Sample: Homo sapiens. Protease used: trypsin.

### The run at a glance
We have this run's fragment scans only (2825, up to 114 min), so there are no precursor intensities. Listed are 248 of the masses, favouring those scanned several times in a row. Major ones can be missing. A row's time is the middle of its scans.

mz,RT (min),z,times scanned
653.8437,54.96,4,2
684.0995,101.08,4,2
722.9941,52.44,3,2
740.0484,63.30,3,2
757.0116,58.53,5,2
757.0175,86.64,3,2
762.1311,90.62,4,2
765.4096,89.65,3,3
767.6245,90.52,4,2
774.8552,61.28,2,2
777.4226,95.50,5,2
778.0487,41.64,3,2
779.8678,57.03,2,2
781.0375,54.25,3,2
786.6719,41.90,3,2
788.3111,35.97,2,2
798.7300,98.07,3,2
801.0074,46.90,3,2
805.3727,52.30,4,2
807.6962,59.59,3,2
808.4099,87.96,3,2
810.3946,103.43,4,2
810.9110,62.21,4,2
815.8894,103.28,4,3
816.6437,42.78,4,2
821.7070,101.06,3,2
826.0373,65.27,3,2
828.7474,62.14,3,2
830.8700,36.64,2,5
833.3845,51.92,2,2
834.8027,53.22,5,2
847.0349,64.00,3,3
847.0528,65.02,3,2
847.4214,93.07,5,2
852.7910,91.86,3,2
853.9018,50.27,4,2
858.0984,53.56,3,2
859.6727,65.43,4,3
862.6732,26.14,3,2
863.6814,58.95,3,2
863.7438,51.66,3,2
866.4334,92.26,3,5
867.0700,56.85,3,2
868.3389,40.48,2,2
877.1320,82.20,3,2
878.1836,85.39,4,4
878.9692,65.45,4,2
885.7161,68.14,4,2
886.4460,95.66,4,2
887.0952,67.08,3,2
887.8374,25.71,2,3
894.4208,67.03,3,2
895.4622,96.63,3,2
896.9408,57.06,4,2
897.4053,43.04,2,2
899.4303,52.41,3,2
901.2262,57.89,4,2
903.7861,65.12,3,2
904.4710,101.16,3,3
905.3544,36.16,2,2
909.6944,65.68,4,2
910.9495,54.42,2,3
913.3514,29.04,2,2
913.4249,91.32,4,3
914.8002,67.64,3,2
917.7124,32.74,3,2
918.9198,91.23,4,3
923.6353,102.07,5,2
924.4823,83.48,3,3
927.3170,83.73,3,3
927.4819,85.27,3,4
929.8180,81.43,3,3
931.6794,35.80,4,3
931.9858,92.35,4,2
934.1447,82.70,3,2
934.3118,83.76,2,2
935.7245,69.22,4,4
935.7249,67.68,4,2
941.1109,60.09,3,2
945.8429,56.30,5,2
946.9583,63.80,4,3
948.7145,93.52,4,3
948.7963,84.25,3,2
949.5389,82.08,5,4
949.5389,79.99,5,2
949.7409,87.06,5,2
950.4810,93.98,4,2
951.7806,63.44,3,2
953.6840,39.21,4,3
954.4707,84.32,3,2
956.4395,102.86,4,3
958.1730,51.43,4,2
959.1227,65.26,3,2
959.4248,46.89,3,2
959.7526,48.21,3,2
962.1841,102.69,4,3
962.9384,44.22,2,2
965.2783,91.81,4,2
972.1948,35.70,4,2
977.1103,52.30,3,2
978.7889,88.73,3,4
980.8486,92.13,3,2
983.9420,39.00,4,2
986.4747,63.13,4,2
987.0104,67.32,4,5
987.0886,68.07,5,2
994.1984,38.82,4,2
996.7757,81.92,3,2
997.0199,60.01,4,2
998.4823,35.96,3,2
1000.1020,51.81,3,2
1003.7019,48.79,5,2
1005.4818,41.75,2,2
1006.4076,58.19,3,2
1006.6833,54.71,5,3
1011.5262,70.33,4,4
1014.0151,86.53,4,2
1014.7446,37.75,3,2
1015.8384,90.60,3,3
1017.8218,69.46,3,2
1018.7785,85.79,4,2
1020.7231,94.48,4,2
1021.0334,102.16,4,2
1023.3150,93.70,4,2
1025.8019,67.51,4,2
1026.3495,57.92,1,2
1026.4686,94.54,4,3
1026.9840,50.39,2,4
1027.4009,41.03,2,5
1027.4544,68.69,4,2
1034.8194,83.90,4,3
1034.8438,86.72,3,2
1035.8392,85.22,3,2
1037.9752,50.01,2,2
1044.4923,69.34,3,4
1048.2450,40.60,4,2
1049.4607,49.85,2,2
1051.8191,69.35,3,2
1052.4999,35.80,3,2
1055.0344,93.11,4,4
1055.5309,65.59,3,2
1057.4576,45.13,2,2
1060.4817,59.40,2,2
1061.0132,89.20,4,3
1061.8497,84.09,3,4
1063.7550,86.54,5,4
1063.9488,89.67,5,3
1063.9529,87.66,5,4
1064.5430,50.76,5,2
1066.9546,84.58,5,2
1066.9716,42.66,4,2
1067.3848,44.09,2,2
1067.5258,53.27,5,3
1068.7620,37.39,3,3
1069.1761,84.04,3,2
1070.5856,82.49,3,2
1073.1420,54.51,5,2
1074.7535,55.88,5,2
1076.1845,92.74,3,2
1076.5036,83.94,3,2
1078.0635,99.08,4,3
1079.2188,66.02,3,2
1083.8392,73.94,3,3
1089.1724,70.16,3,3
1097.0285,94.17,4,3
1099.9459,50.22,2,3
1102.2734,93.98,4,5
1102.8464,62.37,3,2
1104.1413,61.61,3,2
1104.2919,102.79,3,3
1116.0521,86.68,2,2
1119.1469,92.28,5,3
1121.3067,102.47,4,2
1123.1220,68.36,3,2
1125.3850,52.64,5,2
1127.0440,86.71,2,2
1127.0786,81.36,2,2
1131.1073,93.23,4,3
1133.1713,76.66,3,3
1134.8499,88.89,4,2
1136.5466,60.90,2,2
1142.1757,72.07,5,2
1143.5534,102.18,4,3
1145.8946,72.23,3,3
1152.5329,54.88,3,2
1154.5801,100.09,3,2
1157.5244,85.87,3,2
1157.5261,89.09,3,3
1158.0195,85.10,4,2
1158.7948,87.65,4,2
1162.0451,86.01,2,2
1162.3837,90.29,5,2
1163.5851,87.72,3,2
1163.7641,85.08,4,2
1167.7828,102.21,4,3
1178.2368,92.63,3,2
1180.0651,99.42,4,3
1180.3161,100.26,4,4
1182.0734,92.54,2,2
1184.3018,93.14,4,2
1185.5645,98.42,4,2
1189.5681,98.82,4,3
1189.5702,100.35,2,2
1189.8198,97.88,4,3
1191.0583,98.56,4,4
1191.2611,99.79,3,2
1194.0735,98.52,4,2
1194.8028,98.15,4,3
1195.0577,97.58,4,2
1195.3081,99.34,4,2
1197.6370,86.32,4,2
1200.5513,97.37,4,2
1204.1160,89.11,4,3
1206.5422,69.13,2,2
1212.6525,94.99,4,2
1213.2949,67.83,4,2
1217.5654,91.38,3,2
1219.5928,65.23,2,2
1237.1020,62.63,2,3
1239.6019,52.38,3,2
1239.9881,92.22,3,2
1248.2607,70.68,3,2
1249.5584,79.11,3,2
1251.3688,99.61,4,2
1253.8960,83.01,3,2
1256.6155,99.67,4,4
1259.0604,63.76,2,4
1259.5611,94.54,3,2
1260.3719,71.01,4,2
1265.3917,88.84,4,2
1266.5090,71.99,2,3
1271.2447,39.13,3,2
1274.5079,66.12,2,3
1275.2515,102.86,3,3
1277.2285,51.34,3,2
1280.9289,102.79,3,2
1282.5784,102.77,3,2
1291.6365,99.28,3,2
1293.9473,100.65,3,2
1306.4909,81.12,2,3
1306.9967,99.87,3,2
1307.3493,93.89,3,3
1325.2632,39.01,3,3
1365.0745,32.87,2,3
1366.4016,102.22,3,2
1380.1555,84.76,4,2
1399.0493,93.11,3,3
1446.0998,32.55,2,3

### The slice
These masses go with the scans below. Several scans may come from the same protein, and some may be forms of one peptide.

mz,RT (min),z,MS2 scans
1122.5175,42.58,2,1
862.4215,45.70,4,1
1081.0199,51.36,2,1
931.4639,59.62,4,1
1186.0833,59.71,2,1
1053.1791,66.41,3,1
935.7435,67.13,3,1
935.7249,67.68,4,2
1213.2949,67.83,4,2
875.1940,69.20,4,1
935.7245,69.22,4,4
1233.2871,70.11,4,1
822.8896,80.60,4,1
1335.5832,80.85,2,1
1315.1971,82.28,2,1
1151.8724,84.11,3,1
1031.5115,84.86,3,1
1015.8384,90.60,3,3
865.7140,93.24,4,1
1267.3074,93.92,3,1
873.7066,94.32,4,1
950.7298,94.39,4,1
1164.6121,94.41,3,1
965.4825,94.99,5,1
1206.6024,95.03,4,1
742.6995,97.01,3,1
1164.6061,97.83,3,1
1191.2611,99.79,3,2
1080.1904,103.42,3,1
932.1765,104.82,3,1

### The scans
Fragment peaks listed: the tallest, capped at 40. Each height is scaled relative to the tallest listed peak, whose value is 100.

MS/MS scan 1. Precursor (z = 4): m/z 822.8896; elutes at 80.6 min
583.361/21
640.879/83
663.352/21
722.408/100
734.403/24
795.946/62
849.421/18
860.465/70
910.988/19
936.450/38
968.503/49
Likeliest peptide: (tmtpro)-WK(tmtpro)LEDYFETDSSY(ph)SDANNFIR
Assignment confidence: possible, 45%
Alternative assignments: (tmtpro)-WK(tmtpro)LEDYFETDS(ph)SYSDANNFIR [unlikely, 25%]; (tmtpro)-WK(tmtpro)LEDYFETDSS(ph)YSDANNFIR [unlikely, 20%]
The peaks do not settle the modification site.
Peak identities (top candidate):
  722.41 b6²⁺
  640.88 b5²⁺
  860.47 b8²⁺
  795.95 b7²⁺
  968.50 b10²⁺
  936.45 y8
  734.40 y6
  663.35 y5
  583.36 b4²⁺
  910.99 b9²⁺
  849.42 y7

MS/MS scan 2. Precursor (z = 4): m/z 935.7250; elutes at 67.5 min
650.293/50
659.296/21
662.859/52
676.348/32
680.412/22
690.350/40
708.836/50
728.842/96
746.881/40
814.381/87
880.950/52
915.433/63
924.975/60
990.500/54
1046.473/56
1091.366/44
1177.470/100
Likeliest peptide: (tmtpro)-VSGDYGHPVYIVQEMPPQSPANIY(ph)YK(tmtpro)V
Assignment confidence: unlikely, 30%
Alternative assignments: (tmtpro)-VSGDYGHPVYIVQEMPPQSPANIYY(ph)K(tmtpro)V [unlikely, 30%]
The peaks do not settle the modification site.
Peak identities (top candidate):
  924.98 b14²⁺
  990.50 b15²⁺
  880.95 y12²⁺
  690.35 b10²⁺
  746.88 b11²⁺
  676.35 y8²⁺

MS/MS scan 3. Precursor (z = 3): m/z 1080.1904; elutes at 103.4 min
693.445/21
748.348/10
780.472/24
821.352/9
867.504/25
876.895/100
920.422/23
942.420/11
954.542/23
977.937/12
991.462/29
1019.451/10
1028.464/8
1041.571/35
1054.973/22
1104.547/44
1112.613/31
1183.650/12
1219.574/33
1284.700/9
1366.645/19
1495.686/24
Likeliest peptide: (tmtpro)-LC(cam)Y(ph)VALDFEQEMATAASSSSLEK(tmtpro)
Assignment confidence: confident, 99%
Peak identities:
  1104.55 b6
  1041.57 y7
  1219.57 b7
  1112.61 y8
  991.46 b5
  867.50 y5
  780.47 y4
  1495.69 b9
  920.42 b4
  954.54 y6
  693.45 y3
  1366.65 b8
  1183.65 y9
  821.35 b3
  1284.70 y10

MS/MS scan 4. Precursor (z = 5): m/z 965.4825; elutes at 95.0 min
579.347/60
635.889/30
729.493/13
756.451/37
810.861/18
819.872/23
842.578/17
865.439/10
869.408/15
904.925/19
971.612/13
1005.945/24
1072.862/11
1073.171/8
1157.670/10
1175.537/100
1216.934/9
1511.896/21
Likeliest peptide: (tmtpro)-IIPTLEEGLQLPS(ph)PTATSQLPLESDAVEC(cam)LNYQHY(ph)K(tmtpro)
Assignment confidence: possible, 40%
Alternative assignments: (tmtpro)-IIPTLEEGLQLPS(ph)PTATSQLPLESDAVEC(cam)LNY(ph)QHYK(tmtpro) [unlikely, 15%]; (tmtpro)-IIPTLEEGLQLPSPTATS(ph)QLPLESDAVEC(cam)LNYQHY(ph)K(tmtpro) [unlikely, 10%]; (tmtpro)-IIPTLEEGLQLPSPTAT(ph)SQLPLESDAVEC(cam)LNYQHY(ph)K(tmtpro) [unlikely, 5%]
The peaks do not settle the modification site.
Peak identities (top candidate):
  1175.54 y16²⁺
  1005.95 y13²⁺
  819.87 y9²⁺
  1511.90 b11
  904.93 y11²⁺
  810.86 y9-H2O²⁺
  842.58 b5
  869.41 y10²⁺
  729.49 b4
  971.61 b6
  1157.67 b8

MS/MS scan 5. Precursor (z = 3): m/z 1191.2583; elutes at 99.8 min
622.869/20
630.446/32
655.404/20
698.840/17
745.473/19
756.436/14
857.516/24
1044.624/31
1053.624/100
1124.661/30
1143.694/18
Likeliest peptide: (tmtpro)-VDLIY(ph)QNTTAMTIY(ph)ENLAPVTTFGK(tmtpro)
Assignment confidence: unlikely, 25%
Alternative assignments: (tmtpro)-VDLIY(ph)QNT(ph)TAMTIYENLAPVTTFGK(tmtpro) [unlikely, 5%]; (tmtpro)-VDLIY(ph)QNTTAMT(ph)IYENLAPVTTFGK(tmtpro) [unlikely, 5%]; (tmtpro)-VDLIY(ph)QNTT(ph)AMTIYENLAPVTTFGK(tmtpro) [unlikely, 5%]
The peaks do not settle the modification site.
Peak identities (top candidate):
  1053.62 y7
  1124.66 y8
  857.52 y5
  655.40 y3
  745.47 b4

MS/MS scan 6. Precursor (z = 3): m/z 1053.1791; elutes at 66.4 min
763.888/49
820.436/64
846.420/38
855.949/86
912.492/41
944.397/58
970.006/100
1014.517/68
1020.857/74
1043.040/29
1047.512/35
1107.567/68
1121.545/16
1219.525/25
Likeliest peptide: (tmtpro)-K(tmtpro)STGSVDY(ph)LALDFQPSSPS(ph)PHR
Assignment confidence: possible, 50%
Alternative assignments: (tmtpro)-K(tmtpro)STGSVDY(ph)LALDFQPSS(ph)PSPHR [unlikely, 30%]
The peaks do not settle the modification site.
Peak identities (top candidate):
  970.01 b12²⁺
  855.95 b10²⁺
  1107.57 b14²⁺
  820.44 b9²⁺
  944.40 y8
  763.89 b8²⁺
  912.49 b11²⁺
  846.42 y8-H3PO4
  1219.53 y10
  1121.55 y10-H3PO4

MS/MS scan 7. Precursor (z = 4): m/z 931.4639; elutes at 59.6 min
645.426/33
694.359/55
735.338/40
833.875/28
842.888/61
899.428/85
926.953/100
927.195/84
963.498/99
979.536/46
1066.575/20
Likeliest peptide: (tmtpro)-NLLHADSNGY(ph)TNLPDVVQPSHSPTENSK(tmtpro)
Assignment confidence: probable, 90%
Peak identities:
  926.95 p-H2O⁴⁺
  963.50 y15²⁺
  899.43 b13²⁺
  842.89 b12²⁺
  694.36 y10²⁺
  979.54 y6
  735.34 b10²⁺
  645.43 b3
  833.88 b12-H2O²⁺
  1066.58 y7

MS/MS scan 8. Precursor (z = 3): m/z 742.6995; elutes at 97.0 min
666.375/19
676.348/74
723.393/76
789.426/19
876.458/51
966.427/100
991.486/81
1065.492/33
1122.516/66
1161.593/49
Likeliest peptide: (tmtpro)-VDFGY(ph)VGIDSILEQMR
Assignment confidence: confident, 99%
Peak identities:
  966.43 b5
  991.49 y8
  723.39 b4
  676.35 y5
  1122.52 b7
  876.46 y7
  1161.59 y10
  1065.49 b6
  789.43 y6
  666.38 b3

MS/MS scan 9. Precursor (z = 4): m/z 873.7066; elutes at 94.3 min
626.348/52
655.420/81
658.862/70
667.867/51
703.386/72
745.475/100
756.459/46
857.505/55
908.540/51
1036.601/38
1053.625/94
Likeliest peptide: (tmtpro)-VDLIYQNTTAMTIY(ph)ENLAPVTTFGK(tmtpro)
Assignment confidence: likely, 70%
Alternative assignments: (tmtpro)-VDLIYQNTT(ph)AMTIYENLAPVTTFGK(tmtpro) [unlikely, 5%]; (tmtpro)-VDLIYQNT(ph)TAMTIYENLAPVTTFGK(tmtpro) [unlikely, 5%]
The peaks do not settle the modification site.
Peak identities (top candidate):
  745.48 b4
  1053.63 y7
  857.51 y5
  908.54 b5
  756.46 y4
  1036.60 b6

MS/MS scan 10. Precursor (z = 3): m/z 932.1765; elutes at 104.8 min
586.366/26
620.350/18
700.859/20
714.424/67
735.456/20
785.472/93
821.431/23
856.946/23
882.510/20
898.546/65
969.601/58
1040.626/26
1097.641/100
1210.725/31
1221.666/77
Likeliest peptide: (ac)-AAPAPGLISVFSSSQELGAALAQLVAQR
Assignment confidence: probable, 90%
Peak identities:
  1097.64 y11
  785.47 y7
  1221.67 y24²⁺
  714.42 y6
  898.55 y8
  1210.73 y12
  1040.63 y10
  586.37 y5
  620.35 b7

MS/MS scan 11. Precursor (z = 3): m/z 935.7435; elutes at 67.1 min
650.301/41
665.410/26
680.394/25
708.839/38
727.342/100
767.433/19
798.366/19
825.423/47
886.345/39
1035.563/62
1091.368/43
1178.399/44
Likeliest peptide: (tmtpro)-VNFC(cam)PLPSEQC(cam)Y(ph)QAPGGPEDR
Assignment confidence: possible, 55%
Peak identities:
  727.34 y7
  1035.56 b6
  825.42 b4
  798.37 y8

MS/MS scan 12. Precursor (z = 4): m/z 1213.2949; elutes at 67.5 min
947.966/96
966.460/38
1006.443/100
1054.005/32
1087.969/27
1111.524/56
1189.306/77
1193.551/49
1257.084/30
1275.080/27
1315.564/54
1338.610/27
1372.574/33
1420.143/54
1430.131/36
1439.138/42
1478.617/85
Likeliest peptide: (tmtpro)-RVPEYYGPYSSQYPDDYQYYPPGVRPESIC(cam)SMPAY(ph)DR
Assignment confidence: unlikely, 35%
Alternative assignments: (tmtpro)-RVPEYYGPYSSQYPDDYQYY(ph)PPGVRPESIC(cam)SMPAYDR [unlikely, 15%]
The peaks do not settle the modification site.
Peak identities (top candidate):
  1006.44 y17²⁺
  947.97 b13²⁺
  1478.62 y24²⁺
  1111.52 b16²⁺
  1420.14 b20²⁺
  1372.57 y22²⁺
  1054.01 b15²⁺
  1257.08 b18²⁺
  1087.97 y18²⁺
  1338.61 b19²⁺

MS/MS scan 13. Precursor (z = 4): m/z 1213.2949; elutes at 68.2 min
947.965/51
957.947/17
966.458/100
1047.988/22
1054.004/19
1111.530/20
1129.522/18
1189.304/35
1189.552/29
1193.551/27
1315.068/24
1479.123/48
Likeliest peptide: (tmtpro)-RVPEYYGPYSSQYPDDY(ph)QYYPPGVRPESIC(cam)SMPAYDR
Assignment confidence: unlikely, 15%
Alternative assignments: (tmtpro)-RVPEYYGPYSSQYPDDYQYY(ph)PPGVRPESIC(cam)SMPAYDR [unlikely, 5%]; (tmtpro)-RVPEYY(ph)GPYSSQYPDDYQYYPPGVRPESIC(cam)SMPAYDR [unlikely, 5%]; (tmtpro)-RVPEY(ph)YGPYSSQYPDDYQYYPPGVRPESIC(cam)SMPAYDR [unlikely, 5%]
The peaks do not settle the modification site.
Peak identities (top candidate):
  966.46 y17²⁺
  947.97 b13²⁺
  1193.55 y20²⁺
  1315.07 y21²⁺
  1047.99 y18²⁺
  1111.53 b16²⁺
  1054.00 b15²⁺
  1129.52 y19²⁺
  957.95 y17-NH3²⁺

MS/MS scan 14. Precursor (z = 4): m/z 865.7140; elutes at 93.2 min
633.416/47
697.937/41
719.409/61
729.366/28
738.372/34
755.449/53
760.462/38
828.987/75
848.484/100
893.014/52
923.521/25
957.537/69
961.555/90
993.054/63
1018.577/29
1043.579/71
Likeliest peptide: (tmtpro)-ETAIELGY(ph)LTAEQFDEWVK(tmtpro)PK(tmtpro)
Assignment confidence: confident, 99%
Peak identities:
  961.56 b6
  828.99 y8²⁺
  1043.58 y12²⁺
  957.54 y10²⁺
  993.05 y11²⁺
  755.45 y7²⁺
  893.01 y9²⁺
  633.42 y5²⁺
  697.94 y6²⁺
  1018.58 b7

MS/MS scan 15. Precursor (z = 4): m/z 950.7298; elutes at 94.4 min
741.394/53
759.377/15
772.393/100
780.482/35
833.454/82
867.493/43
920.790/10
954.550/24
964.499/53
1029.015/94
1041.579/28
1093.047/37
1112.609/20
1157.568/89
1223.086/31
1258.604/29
Against scan 3, this peptide measures about 561.34 Da heavier. The peaks in common include that scan's y4, y6, y7 and y8.
Likeliest peptide: (tmtpro)-EK(tmtpro)LC(cam)Y(ph)VALDFEQEMATAASSSSLEK(tmtpro)
Assignment confidence: confident, 98%
Peak identities:
  1029.02 b11²⁺
  1157.57 b13²⁺
  833.45 b8²⁺
  741.39 b6²⁺
  964.50 b10²⁺
  1093.05 b12²⁺
  780.48 y4
  1223.09 b14²⁺
  1258.60 b15²⁺
  1041.58 y7
  954.55 y6
  1112.61 y8

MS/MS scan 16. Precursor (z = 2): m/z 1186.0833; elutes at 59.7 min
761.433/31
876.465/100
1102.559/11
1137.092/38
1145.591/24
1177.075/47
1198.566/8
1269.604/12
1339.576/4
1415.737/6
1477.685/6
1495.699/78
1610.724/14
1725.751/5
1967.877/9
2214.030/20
Likeliest peptide: (tmtpro)-VLEDDPEATY(ph)TTSGGK(tmtpro)
Assignment confidence: probable, 90%
Peak identities:
  876.47 b5
  1495.70 y11
  1177.08 p-H2O²⁺
  1137.09 p-H3PO4²⁺
  761.43 b4
  1610.72 y12
  1269.60 y9
  1102.56 b7
  1967.88 y15
  1198.57 y8
  1477.69 y11-H2O
  1725.75 y13

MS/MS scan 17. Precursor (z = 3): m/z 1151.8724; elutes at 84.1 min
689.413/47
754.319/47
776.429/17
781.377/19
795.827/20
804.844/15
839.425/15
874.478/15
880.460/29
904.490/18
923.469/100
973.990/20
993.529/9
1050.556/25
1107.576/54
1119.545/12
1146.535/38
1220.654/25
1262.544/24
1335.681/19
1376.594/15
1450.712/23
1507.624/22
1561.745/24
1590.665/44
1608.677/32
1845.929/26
Likeliest peptide: (tmtpro)-GPVMSQY(ph)DNMTPAVQDDLGGIY(ph)VIHLR
Assignment confidence: confident, 98%
Peak identities:
  923.47 y16²⁺
  1107.58 y9
  1590.67 b11-H2O
  1608.68 b11
  1845.93 y16
  1220.65 y10
  1050.56 y8
  1561.75 y13-NH3
  1262.54 b8
  1450.71 y12
  1507.62 b10
  973.99 y17²⁺
  1335.68 y11
  781.38 y13-NH3²⁺
  904.49 b6
  776.43 b5
  839.43 y14²⁺
  1376.59 b9
  993.53 y7

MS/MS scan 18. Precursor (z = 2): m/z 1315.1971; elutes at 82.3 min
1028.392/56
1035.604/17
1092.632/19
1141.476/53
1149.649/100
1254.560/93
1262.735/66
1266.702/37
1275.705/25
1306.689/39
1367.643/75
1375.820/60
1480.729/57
Likeliest peptide: (tmtpro)-SY(ph)DYDLIIIGGGSGGLAAAK(tmtpro)
Assignment confidence: possible, 45%
Alternative assignments: (tmtpro)-SYDY(ph)DLIIIGGGSGGLAAAK(tmtpro) [possible, 45%]
The peaks do not settle the modification site.
Peak identities (top candidate):
  1149.65 y11
  1254.56 b7
  1367.64 b8
  1262.74 y12
  1375.82 y13
  1480.73 b9
  1028.39 b5
  1141.48 b6
  1092.63 y10
  1035.60 y9

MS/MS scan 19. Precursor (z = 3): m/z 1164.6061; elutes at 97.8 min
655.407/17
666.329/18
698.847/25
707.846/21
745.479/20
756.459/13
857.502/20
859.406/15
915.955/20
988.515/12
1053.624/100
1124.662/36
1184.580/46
Likeliest peptide: (tmtpro)-VDLIY(ph)QNTTAMTIYENLAPVTTFGK(tmtpro)
Assignment confidence: probable, 85%
Alternative assignments: (tmtpro)-VDLIYQNTTAMTIY(ph)ENLAPVTTFGK(tmtpro) [unlikely, 5%]
The peaks do not settle the modification site.
Peak identities (top candidate):
  1053.62 y7
  1124.66 y8
  745.48 b4
  857.50 y5
  655.41 y3
  756.46 y4
  988.52 b5

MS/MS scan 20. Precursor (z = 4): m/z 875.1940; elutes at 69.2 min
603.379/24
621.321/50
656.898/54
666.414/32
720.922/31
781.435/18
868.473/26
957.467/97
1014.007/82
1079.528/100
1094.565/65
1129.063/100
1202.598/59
Likeliest peptide: (tmtpro)-AQVYNK(tmtpro)QDY(ph)DLMVFPESDSQK(tmtpro)
Assignment confidence: likely, 80%
Alternative assignments: (tmtpro)-AQVY(ph)NK(tmtpro)QDYDLMVFPESDSQK(tmtpro) [unlikely, 20%]
The peaks do not settle the modification site.
Peak identities (top candidate):
  1079.53 b12²⁺
  1129.06 b13²⁺
  957.47 b10²⁺
  1014.01 b11²⁺
  1094.57 y7
  1202.60 b14²⁺
  656.90 b6²⁺
  621.32 y8²⁺
  666.41 y3
  720.92 b7²⁺
  868.47 y5
  603.38 b3
  781.44 y4

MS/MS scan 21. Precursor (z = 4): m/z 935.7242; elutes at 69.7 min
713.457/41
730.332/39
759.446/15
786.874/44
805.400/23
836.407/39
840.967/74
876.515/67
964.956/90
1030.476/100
Likeliest peptide: (tmtpro)-VSGDY(ph)GHPVYIVQEMPPQSPANIYYK(tmtpro)V
Assignment confidence: probable, 90%
Peak identities:
  1030.48 b15²⁺
  964.96 b14²⁺
  840.97 y12²⁺
  876.52 y4
  786.87 b11²⁺
  713.46 y3
  836.41 b12²⁺
  730.33 b10²⁺

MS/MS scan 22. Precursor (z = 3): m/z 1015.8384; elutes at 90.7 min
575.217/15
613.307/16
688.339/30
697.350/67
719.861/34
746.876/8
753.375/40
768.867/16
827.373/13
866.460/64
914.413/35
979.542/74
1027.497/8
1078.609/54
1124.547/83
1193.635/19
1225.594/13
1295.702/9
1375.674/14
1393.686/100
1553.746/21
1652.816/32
Likeliest peptide: (tmtpro)-EFGDLLVDNMDVPATPLSAY(ph)QIPR
Assignment confidence: confident, 99%
Peak identities:
  1393.69 y12
  1124.55 y9
  979.54 b6
  697.35 y12²⁺
  866.46 b5
  1078.61 b7
  753.38 b4
  914.41 y7
  1652.82 b12
  688.34 y12-H2O²⁺
  1553.75 b11
  1193.64 b8
  613.31 y10²⁺
  1375.67 y12-H2O
  1225.59 y10
  827.37 y6
  746.88 y13²⁺
  1027.50 y8

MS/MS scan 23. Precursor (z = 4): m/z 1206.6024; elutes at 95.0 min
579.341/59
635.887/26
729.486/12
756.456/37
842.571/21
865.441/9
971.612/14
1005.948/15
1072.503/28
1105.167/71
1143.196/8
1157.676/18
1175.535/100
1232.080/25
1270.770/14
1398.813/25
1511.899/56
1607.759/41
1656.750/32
Likeliest peptide: (tmtpro)-IIPTLEEGLQLPS(ph)PTATSQLPLESDAVEC(cam)LNYQHY(ph)K(tmtpro)
Assignment confidence: unlikely, 35%
Alternative assignments: (tmtpro)-IIPTLEEGLQLPSPTATS(ph)QLPLESDAVEC(cam)LNYQHY(ph)K(tmtpro) [unlikely, 10%]; (tmtpro)-IIPTLEEGLQLPS(ph)PTATSQLPLESDAVEC(cam)LNY(ph)QHYK(tmtpro) [unlikely, 10%]; (tmtpro)-IIPTLEEGLQLPSPTAT(ph)SQLPLESDAVEC(cam)LNYQHY(ph)K(tmtpro) [unlikely, 5%]
The peaks do not settle the modification site.
Peak identities (top candidate):
  1175.54 y16²⁺
  1511.90 b11
  1607.76 y25-H3PO4²⁺
  1656.75 y25²⁺
  1072.50 y24³⁺
  1232.08 y17²⁺
  1398.81 b10
  842.57 b5
  1157.68 b8
  1005.95 y13²⁺
  1270.77 b9
  971.61 b6
  729.49 b4

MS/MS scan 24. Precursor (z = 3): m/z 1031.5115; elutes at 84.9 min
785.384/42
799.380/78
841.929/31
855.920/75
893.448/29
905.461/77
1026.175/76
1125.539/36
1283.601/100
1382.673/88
Likeliest peptide: (tmtpro)-LTTPTY(ph)GDLNHLVSATMSGVTTC(cam)LR
Assignment confidence: possible, 55%
Peak identities:
  1283.60 y12
  1382.67 y13
  799.38 b11²⁺
  905.46 b13²⁺
  855.92 b12²⁺
  1125.54 y10
  893.45 y8

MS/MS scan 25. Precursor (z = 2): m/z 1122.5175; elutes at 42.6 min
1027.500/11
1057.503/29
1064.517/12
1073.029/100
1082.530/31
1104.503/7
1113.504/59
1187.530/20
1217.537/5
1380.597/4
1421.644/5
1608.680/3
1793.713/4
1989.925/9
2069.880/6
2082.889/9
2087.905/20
Likeliest peptide: (tmtpro)-TTENNYC(cam)PHY(ph)EK(tmtpro)
Assignment confidence: confident, 99%
Peak identities:
  1113.50 p-H2O²⁺
  1057.50 y5
  1187.53 b7
  1027.50 b6
  1421.64 b9
  1217.54 y6
  1793.71 b11
  1380.60 y7
  1608.68 y9

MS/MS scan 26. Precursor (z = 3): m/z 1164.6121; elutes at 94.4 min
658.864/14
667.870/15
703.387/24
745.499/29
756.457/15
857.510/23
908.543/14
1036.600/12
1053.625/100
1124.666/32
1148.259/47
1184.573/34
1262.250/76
The same precursor as scan 19, but 3 min earlier. A modification may sit on another residue here, which would move the fragments between the two sites. Shared peaks include scan 19's y4, y5, y7 and y8.
Likeliest peptide: (tmtpro)-VDLIYQNTTAMTIY(ph)ENLAPVTTFGK(tmtpro)
Assignment confidence: possible, 60%
Alternative assignments: (tmtpro)-VDLIYQNT(ph)TAMTIYENLAPVTTFGK(tmtpro) [unlikely, 15%]; (tmtpro)-VDLIYQNTT(ph)AMTIYENLAPVTTFGK(tmtpro) [unlikely, 10%]
The peaks do not settle the modification site.
Peak identities (top candidate):
  1053.63 y7
  1124.67 y8
  857.51 y5
  756.46 y4
  908.54 b5
  1036.60 b6

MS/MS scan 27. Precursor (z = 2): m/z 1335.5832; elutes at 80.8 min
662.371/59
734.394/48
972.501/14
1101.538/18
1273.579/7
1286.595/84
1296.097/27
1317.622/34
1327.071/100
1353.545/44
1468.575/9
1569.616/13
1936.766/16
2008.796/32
Likeliest peptide: (tmtpro)-LEDYFETDSSY(ph)SDANNFIR
Assignment confidence: probable, 90%
Peak identities:
  1327.07 p-NH3²⁺
  1286.60 p-H3PO4²⁺
  662.37 b3
  734.39 y6
  1353.55 y11
  1317.62 b8
  2008.80 y16
  1101.54 b6
  1936.77 b13
  972.50 b5
  1569.62 y13
  1468.58 y12

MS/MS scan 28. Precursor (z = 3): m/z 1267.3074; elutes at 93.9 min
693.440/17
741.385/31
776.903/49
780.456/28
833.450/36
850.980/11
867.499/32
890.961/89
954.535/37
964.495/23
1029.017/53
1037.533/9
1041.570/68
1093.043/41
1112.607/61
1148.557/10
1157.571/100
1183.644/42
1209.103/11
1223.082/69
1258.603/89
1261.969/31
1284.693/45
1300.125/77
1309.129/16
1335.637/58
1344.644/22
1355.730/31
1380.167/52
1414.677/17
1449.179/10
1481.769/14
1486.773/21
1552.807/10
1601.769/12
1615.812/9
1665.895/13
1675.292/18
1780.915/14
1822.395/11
The same neutral mass as scan 15, at another charge and at about the same time. Recurring here: scan 15's b11²⁺, b12²⁺, b13²⁺, b14²⁺, b15²⁺, y6, y7 and y8.
Likeliest peptide: (tmtpro)-EK(tmtpro)LC(cam)Y(ph)VALDFEQEMATAASSSSLEK(tmtpro)
Assignment confidence: confident, 98%
Peak identities:
  1157.57 b13²⁺
  1258.60 b15²⁺
  890.96 b9²⁺
  1300.13 b16-H2O²⁺
  1223.08 b14²⁺
  1041.57 y7
  1112.61 y8
  1335.64 b17-H2O²⁺
  1029.02 b11²⁺
  1380.17 b18²⁺
  776.90 b7²⁺
  1284.69 y10
  1183.64 y9
  1093.04 b12²⁺
  954.54 y6
  833.45 b8²⁺
  867.50 y5
  741.39 b6²⁺
  1355.73 y11
  964.50 b10²⁺
  1344.64 b17²⁺
  1486.77 y12
  1675.29 b24²⁺
  1414.68 b19-H2O²⁺
  693.44 y3
  1309.13 b16²⁺
  1780.92 b9
  1481.77 b6
  1665.90 b8
  1601.77 b23-H2O²⁺
  1148.56 b13-H2O²⁺
  1552.81 b7
  1615.81 y13

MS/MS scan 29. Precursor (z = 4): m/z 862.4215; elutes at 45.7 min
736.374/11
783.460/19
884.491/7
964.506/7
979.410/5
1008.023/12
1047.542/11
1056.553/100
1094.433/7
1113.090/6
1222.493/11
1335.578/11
Likeliest peptide: (tmtpro)-TSQDY(ph)DQLPSC(cam)SDGSQAPARPPK(tmtpro)PR
Assignment confidence: probable, 90%
Peak identities:
  1056.55 y17²⁺
  783.46 y12²⁺
  1008.02 y16²⁺
  1222.49 b7
  736.37 b4
  1335.58 b8
  1047.54 y17-H2O²⁺
  884.49 y14²⁺
  964.51 y15²⁺
  1094.43 b6
  1113.09 y18²⁺
  979.41 b5

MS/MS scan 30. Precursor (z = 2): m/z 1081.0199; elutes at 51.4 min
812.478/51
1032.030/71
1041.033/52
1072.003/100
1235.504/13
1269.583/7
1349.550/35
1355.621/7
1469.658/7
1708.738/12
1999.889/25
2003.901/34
Likeliest peptide: (tmtpro)-MQQNGY(ph)ENPTYK(tmtpro)
Assignment confidence: probable, 90%
Peak identities:
  1072.00 p-H2O²⁺
  1032.03 p-H3PO4²⁺
  812.48 y4
  1349.55 b8
  1235.50 b7
  1708.74 y11-NH3
  1355.62 y8
  1469.66 y9

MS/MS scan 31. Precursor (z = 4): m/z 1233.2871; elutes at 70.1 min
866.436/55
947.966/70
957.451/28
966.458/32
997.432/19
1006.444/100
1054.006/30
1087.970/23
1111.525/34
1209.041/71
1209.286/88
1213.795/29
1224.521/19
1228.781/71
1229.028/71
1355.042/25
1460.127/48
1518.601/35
Likeliest peptide: (tmtpro)-RVPEYYGPYSSQYPDDY(ph)QYYPPGVRPESIC(cam)SMPAY(ph)DR
Assignment confidence: unlikely, 10%
Alternative assignments: (tmtpro)-RVPEYYGPYSSQYPDDY(ph)QYY(ph)PPGVRPESIC(cam)SMPAYDR [unlikely, 10%]; (tmtpro)-RVPEYYGPYSSQYPDDYQY(ph)Y(ph)PPGVRPESIC(cam)SMPAYDR [unlikely, 10%]; (tmtpro)-RVPEYYGPYSSQYPDDYQY(ph)YPPGVRPESIC(cam)SMPAY(ph)DR [unlikely, 5%]
The peaks do not settle the modification site.
Peak identities (top candidate):
  1006.44 y17²⁺
  1228.78 p-H2O⁴⁺
  1229.03 p-NH3⁴⁺
  947.97 b13²⁺
  866.44 b12²⁺
  1460.13 b20²⁺
  1518.60 y24²⁺
  1111.53 b16²⁺
  1054.01 b15²⁺
  1355.04 y21²⁺
  1087.97 y18²⁺
  997.43 y17-H2O²⁺
  1224.52 b17-NH3²⁺

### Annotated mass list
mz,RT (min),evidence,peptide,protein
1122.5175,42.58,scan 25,(tmtpro)-TTENNYC(cam)PHY(ph)EK(tmtpro),EFNB1
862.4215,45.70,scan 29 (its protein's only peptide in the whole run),(tmtpro)-TSQDY(ph)DQLPSC(cam)SDGSQAPARPPK(tmtpro)PR,CBLB (rests on one peptide)
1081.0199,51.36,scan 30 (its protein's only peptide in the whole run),(tmtpro)-MQQNGY(ph)ENPTYK(tmtpro),APP (rests on one peptide)
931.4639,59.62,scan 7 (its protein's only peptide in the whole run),(tmtpro)-NLLHADSNGY(ph)TNLPDVVQPSHSPTENSK(tmtpro),MINK1 (rests on one peptide)
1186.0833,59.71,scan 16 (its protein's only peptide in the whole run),(tmtpro)-VLEDDPEATY(ph)TTSGGK(tmtpro),EPHA2 (rests on one peptide)
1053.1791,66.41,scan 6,(tmtpro)-K(tmtpro)STGSVDY(ph)LALDFQPSSPS(ph)PHR (only a guess),"GAB2, if the peptide is right"
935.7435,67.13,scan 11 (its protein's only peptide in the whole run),(tmtpro)-VNFC(cam)PLPSEQC(cam)Y(ph)QAPGGPEDR (uncertain),"TRIP6, if the peptide is right (rests on one peptide)"
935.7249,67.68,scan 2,(tmtpro)-VSGDYGHPVYIVQEMPPQSPANIY(ph)YK(tmtpro)V (only a guess),"EFNB1 (or a close relative), if the peptide is right"
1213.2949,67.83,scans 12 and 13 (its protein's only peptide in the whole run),(tmtpro)-RVPEYYGPYSSQYPDDYQYYPPGVRPESIC(cam)SMPAY(ph)DR (only a guess),"PLEKHA6, if the peptide is right (rests on one peptide)"
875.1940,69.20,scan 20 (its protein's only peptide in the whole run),(tmtpro)-AQVYNK(tmtpro)QDY(ph)DLMVFPESDSQK(tmtpro) (site uncertain),PIK3C2A (rests on one peptide)
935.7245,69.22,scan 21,(tmtpro)-VSGDY(ph)GHPVYIVQEMPPQSPANIYYK(tmtpro)V,EFNB1 (or a close relative)
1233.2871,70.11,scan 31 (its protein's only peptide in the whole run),(tmtpro)-RVPEYYGPYSSQYPDDY(ph)QYYPPGVRPESIC(cam)SMPAY(ph)DR (only a guess),"PLEKHA6, if the peptide is right (rests on one peptide)"
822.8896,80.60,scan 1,(tmtpro)-WK(tmtpro)LEDYFETDSSY(ph)SDANNFIR (site uncertain),FRK
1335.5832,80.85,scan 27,(tmtpro)-LEDYFETDSSY(ph)SDANNFIR,FRK
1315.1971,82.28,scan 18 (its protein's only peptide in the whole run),(tmtpro)-SY(ph)DYDLIIIGGGSGGLAAAK(tmtpro) (site uncertain),TXNRD1 (rests on one peptide)
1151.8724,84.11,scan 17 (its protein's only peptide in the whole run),(tmtpro)-GPVMSQY(ph)DNMTPAVQDDLGGIY(ph)VIHLR,ARHGAP32 (rests on one peptide)
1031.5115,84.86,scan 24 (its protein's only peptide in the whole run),(tmtpro)-LTTPTY(ph)GDLNHLVSATMSGVTTC(cam)LR (uncertain),"TUBB4A (or a close relative), if the peptide is right (rests on one peptide)"
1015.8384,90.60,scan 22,(tmtpro)-EFGDLLVDNMDVPATPLSAY(ph)QIPR,GAB2
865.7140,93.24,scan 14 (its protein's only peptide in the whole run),(tmtpro)-ETAIELGY(ph)LTAEQFDEWVK(tmtpro)PK(tmtpro),FH (rests on one peptide)
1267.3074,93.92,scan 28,(tmtpro)-EK(tmtpro)LC(cam)Y(ph)VALDFEQEMATAASSSSLEK(tmtpro),ACTG1 (or a close relative)
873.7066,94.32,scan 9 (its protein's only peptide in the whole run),(tmtpro)-VDLIYQNTTAMTIY(ph)ENLAPVTTFGK(tmtpro) (site uncertain),PTPRJ (rests on one peptide)
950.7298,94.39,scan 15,(tmtpro)-EK(tmtpro)LC(cam)Y(ph)VALDFEQEMATAASSSSLEK(tmtpro),ACTG1 (or a close relative)
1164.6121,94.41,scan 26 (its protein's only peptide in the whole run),(tmtpro)-VDLIYQNTTAMTIY(ph)ENLAPVTTFGK(tmtpro) (site uncertain),PTPRJ (rests on one peptide)
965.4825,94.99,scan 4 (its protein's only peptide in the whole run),(tmtpro)-IIPTLEEGLQLPS(ph)PTATSQLPLESDAVEC(cam)LNYQHY(ph)K(tmtpro) (only a guess),"HNRNPK, if the peptide is right (rests on one peptide)"
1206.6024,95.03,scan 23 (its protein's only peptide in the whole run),(tmtpro)-IIPTLEEGLQLPS(ph)PTATSQLPLESDAVEC(cam)LNYQHY(ph)K(tmtpro) (only a guess),"HNRNPK, if the peptide is right (rests on one peptide)"
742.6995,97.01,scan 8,(tmtpro)-VDFGY(ph)VGIDSILEQMR,SEPTIN9
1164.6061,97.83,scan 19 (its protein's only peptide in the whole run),(tmtpro)-VDLIY(ph)QNTTAMTIYENLAPVTTFGK(tmtpro) (site uncertain),PTPRJ (rests on one peptide)
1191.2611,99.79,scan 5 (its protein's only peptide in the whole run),(tmtpro)-VDLIY(ph)QNTTAMTIY(ph)ENLAPVTTFGK(tmtpro) (only a guess),"PTPRJ, if the peptide is right (rests on one peptide)"
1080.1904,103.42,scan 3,(tmtpro)-LC(cam)Y(ph)VALDFEQEMATAASSSSLEK(tmtpro),ACTG1 (or a close relative)
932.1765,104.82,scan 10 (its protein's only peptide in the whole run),(ac)-AAPAPGLISVFSSSQELGAALAQLVAQR,PGLS (rests on one peptide)

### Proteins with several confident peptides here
- Scans 1 and 27: 2 peptides of Tyrosine-protein kinase FRK (FRK, P42685). These scans cover residues 485-505 of its 505 residues.
- Scans 3, 15 and 28: 2 peptides of Actin, cytoplasmic 2 (ACTG1, P63261). These scans cover residues 214-238 of its 375 residues. Each could also come from a close relative.
- Scans 21 and 25: 2 peptides of Ephrin-B1 (EFNB1, P98172). These scans cover residues 308-346 of its 346 residues. 1 of the peptides could also come from a close relative. Scan 2 may belong here too.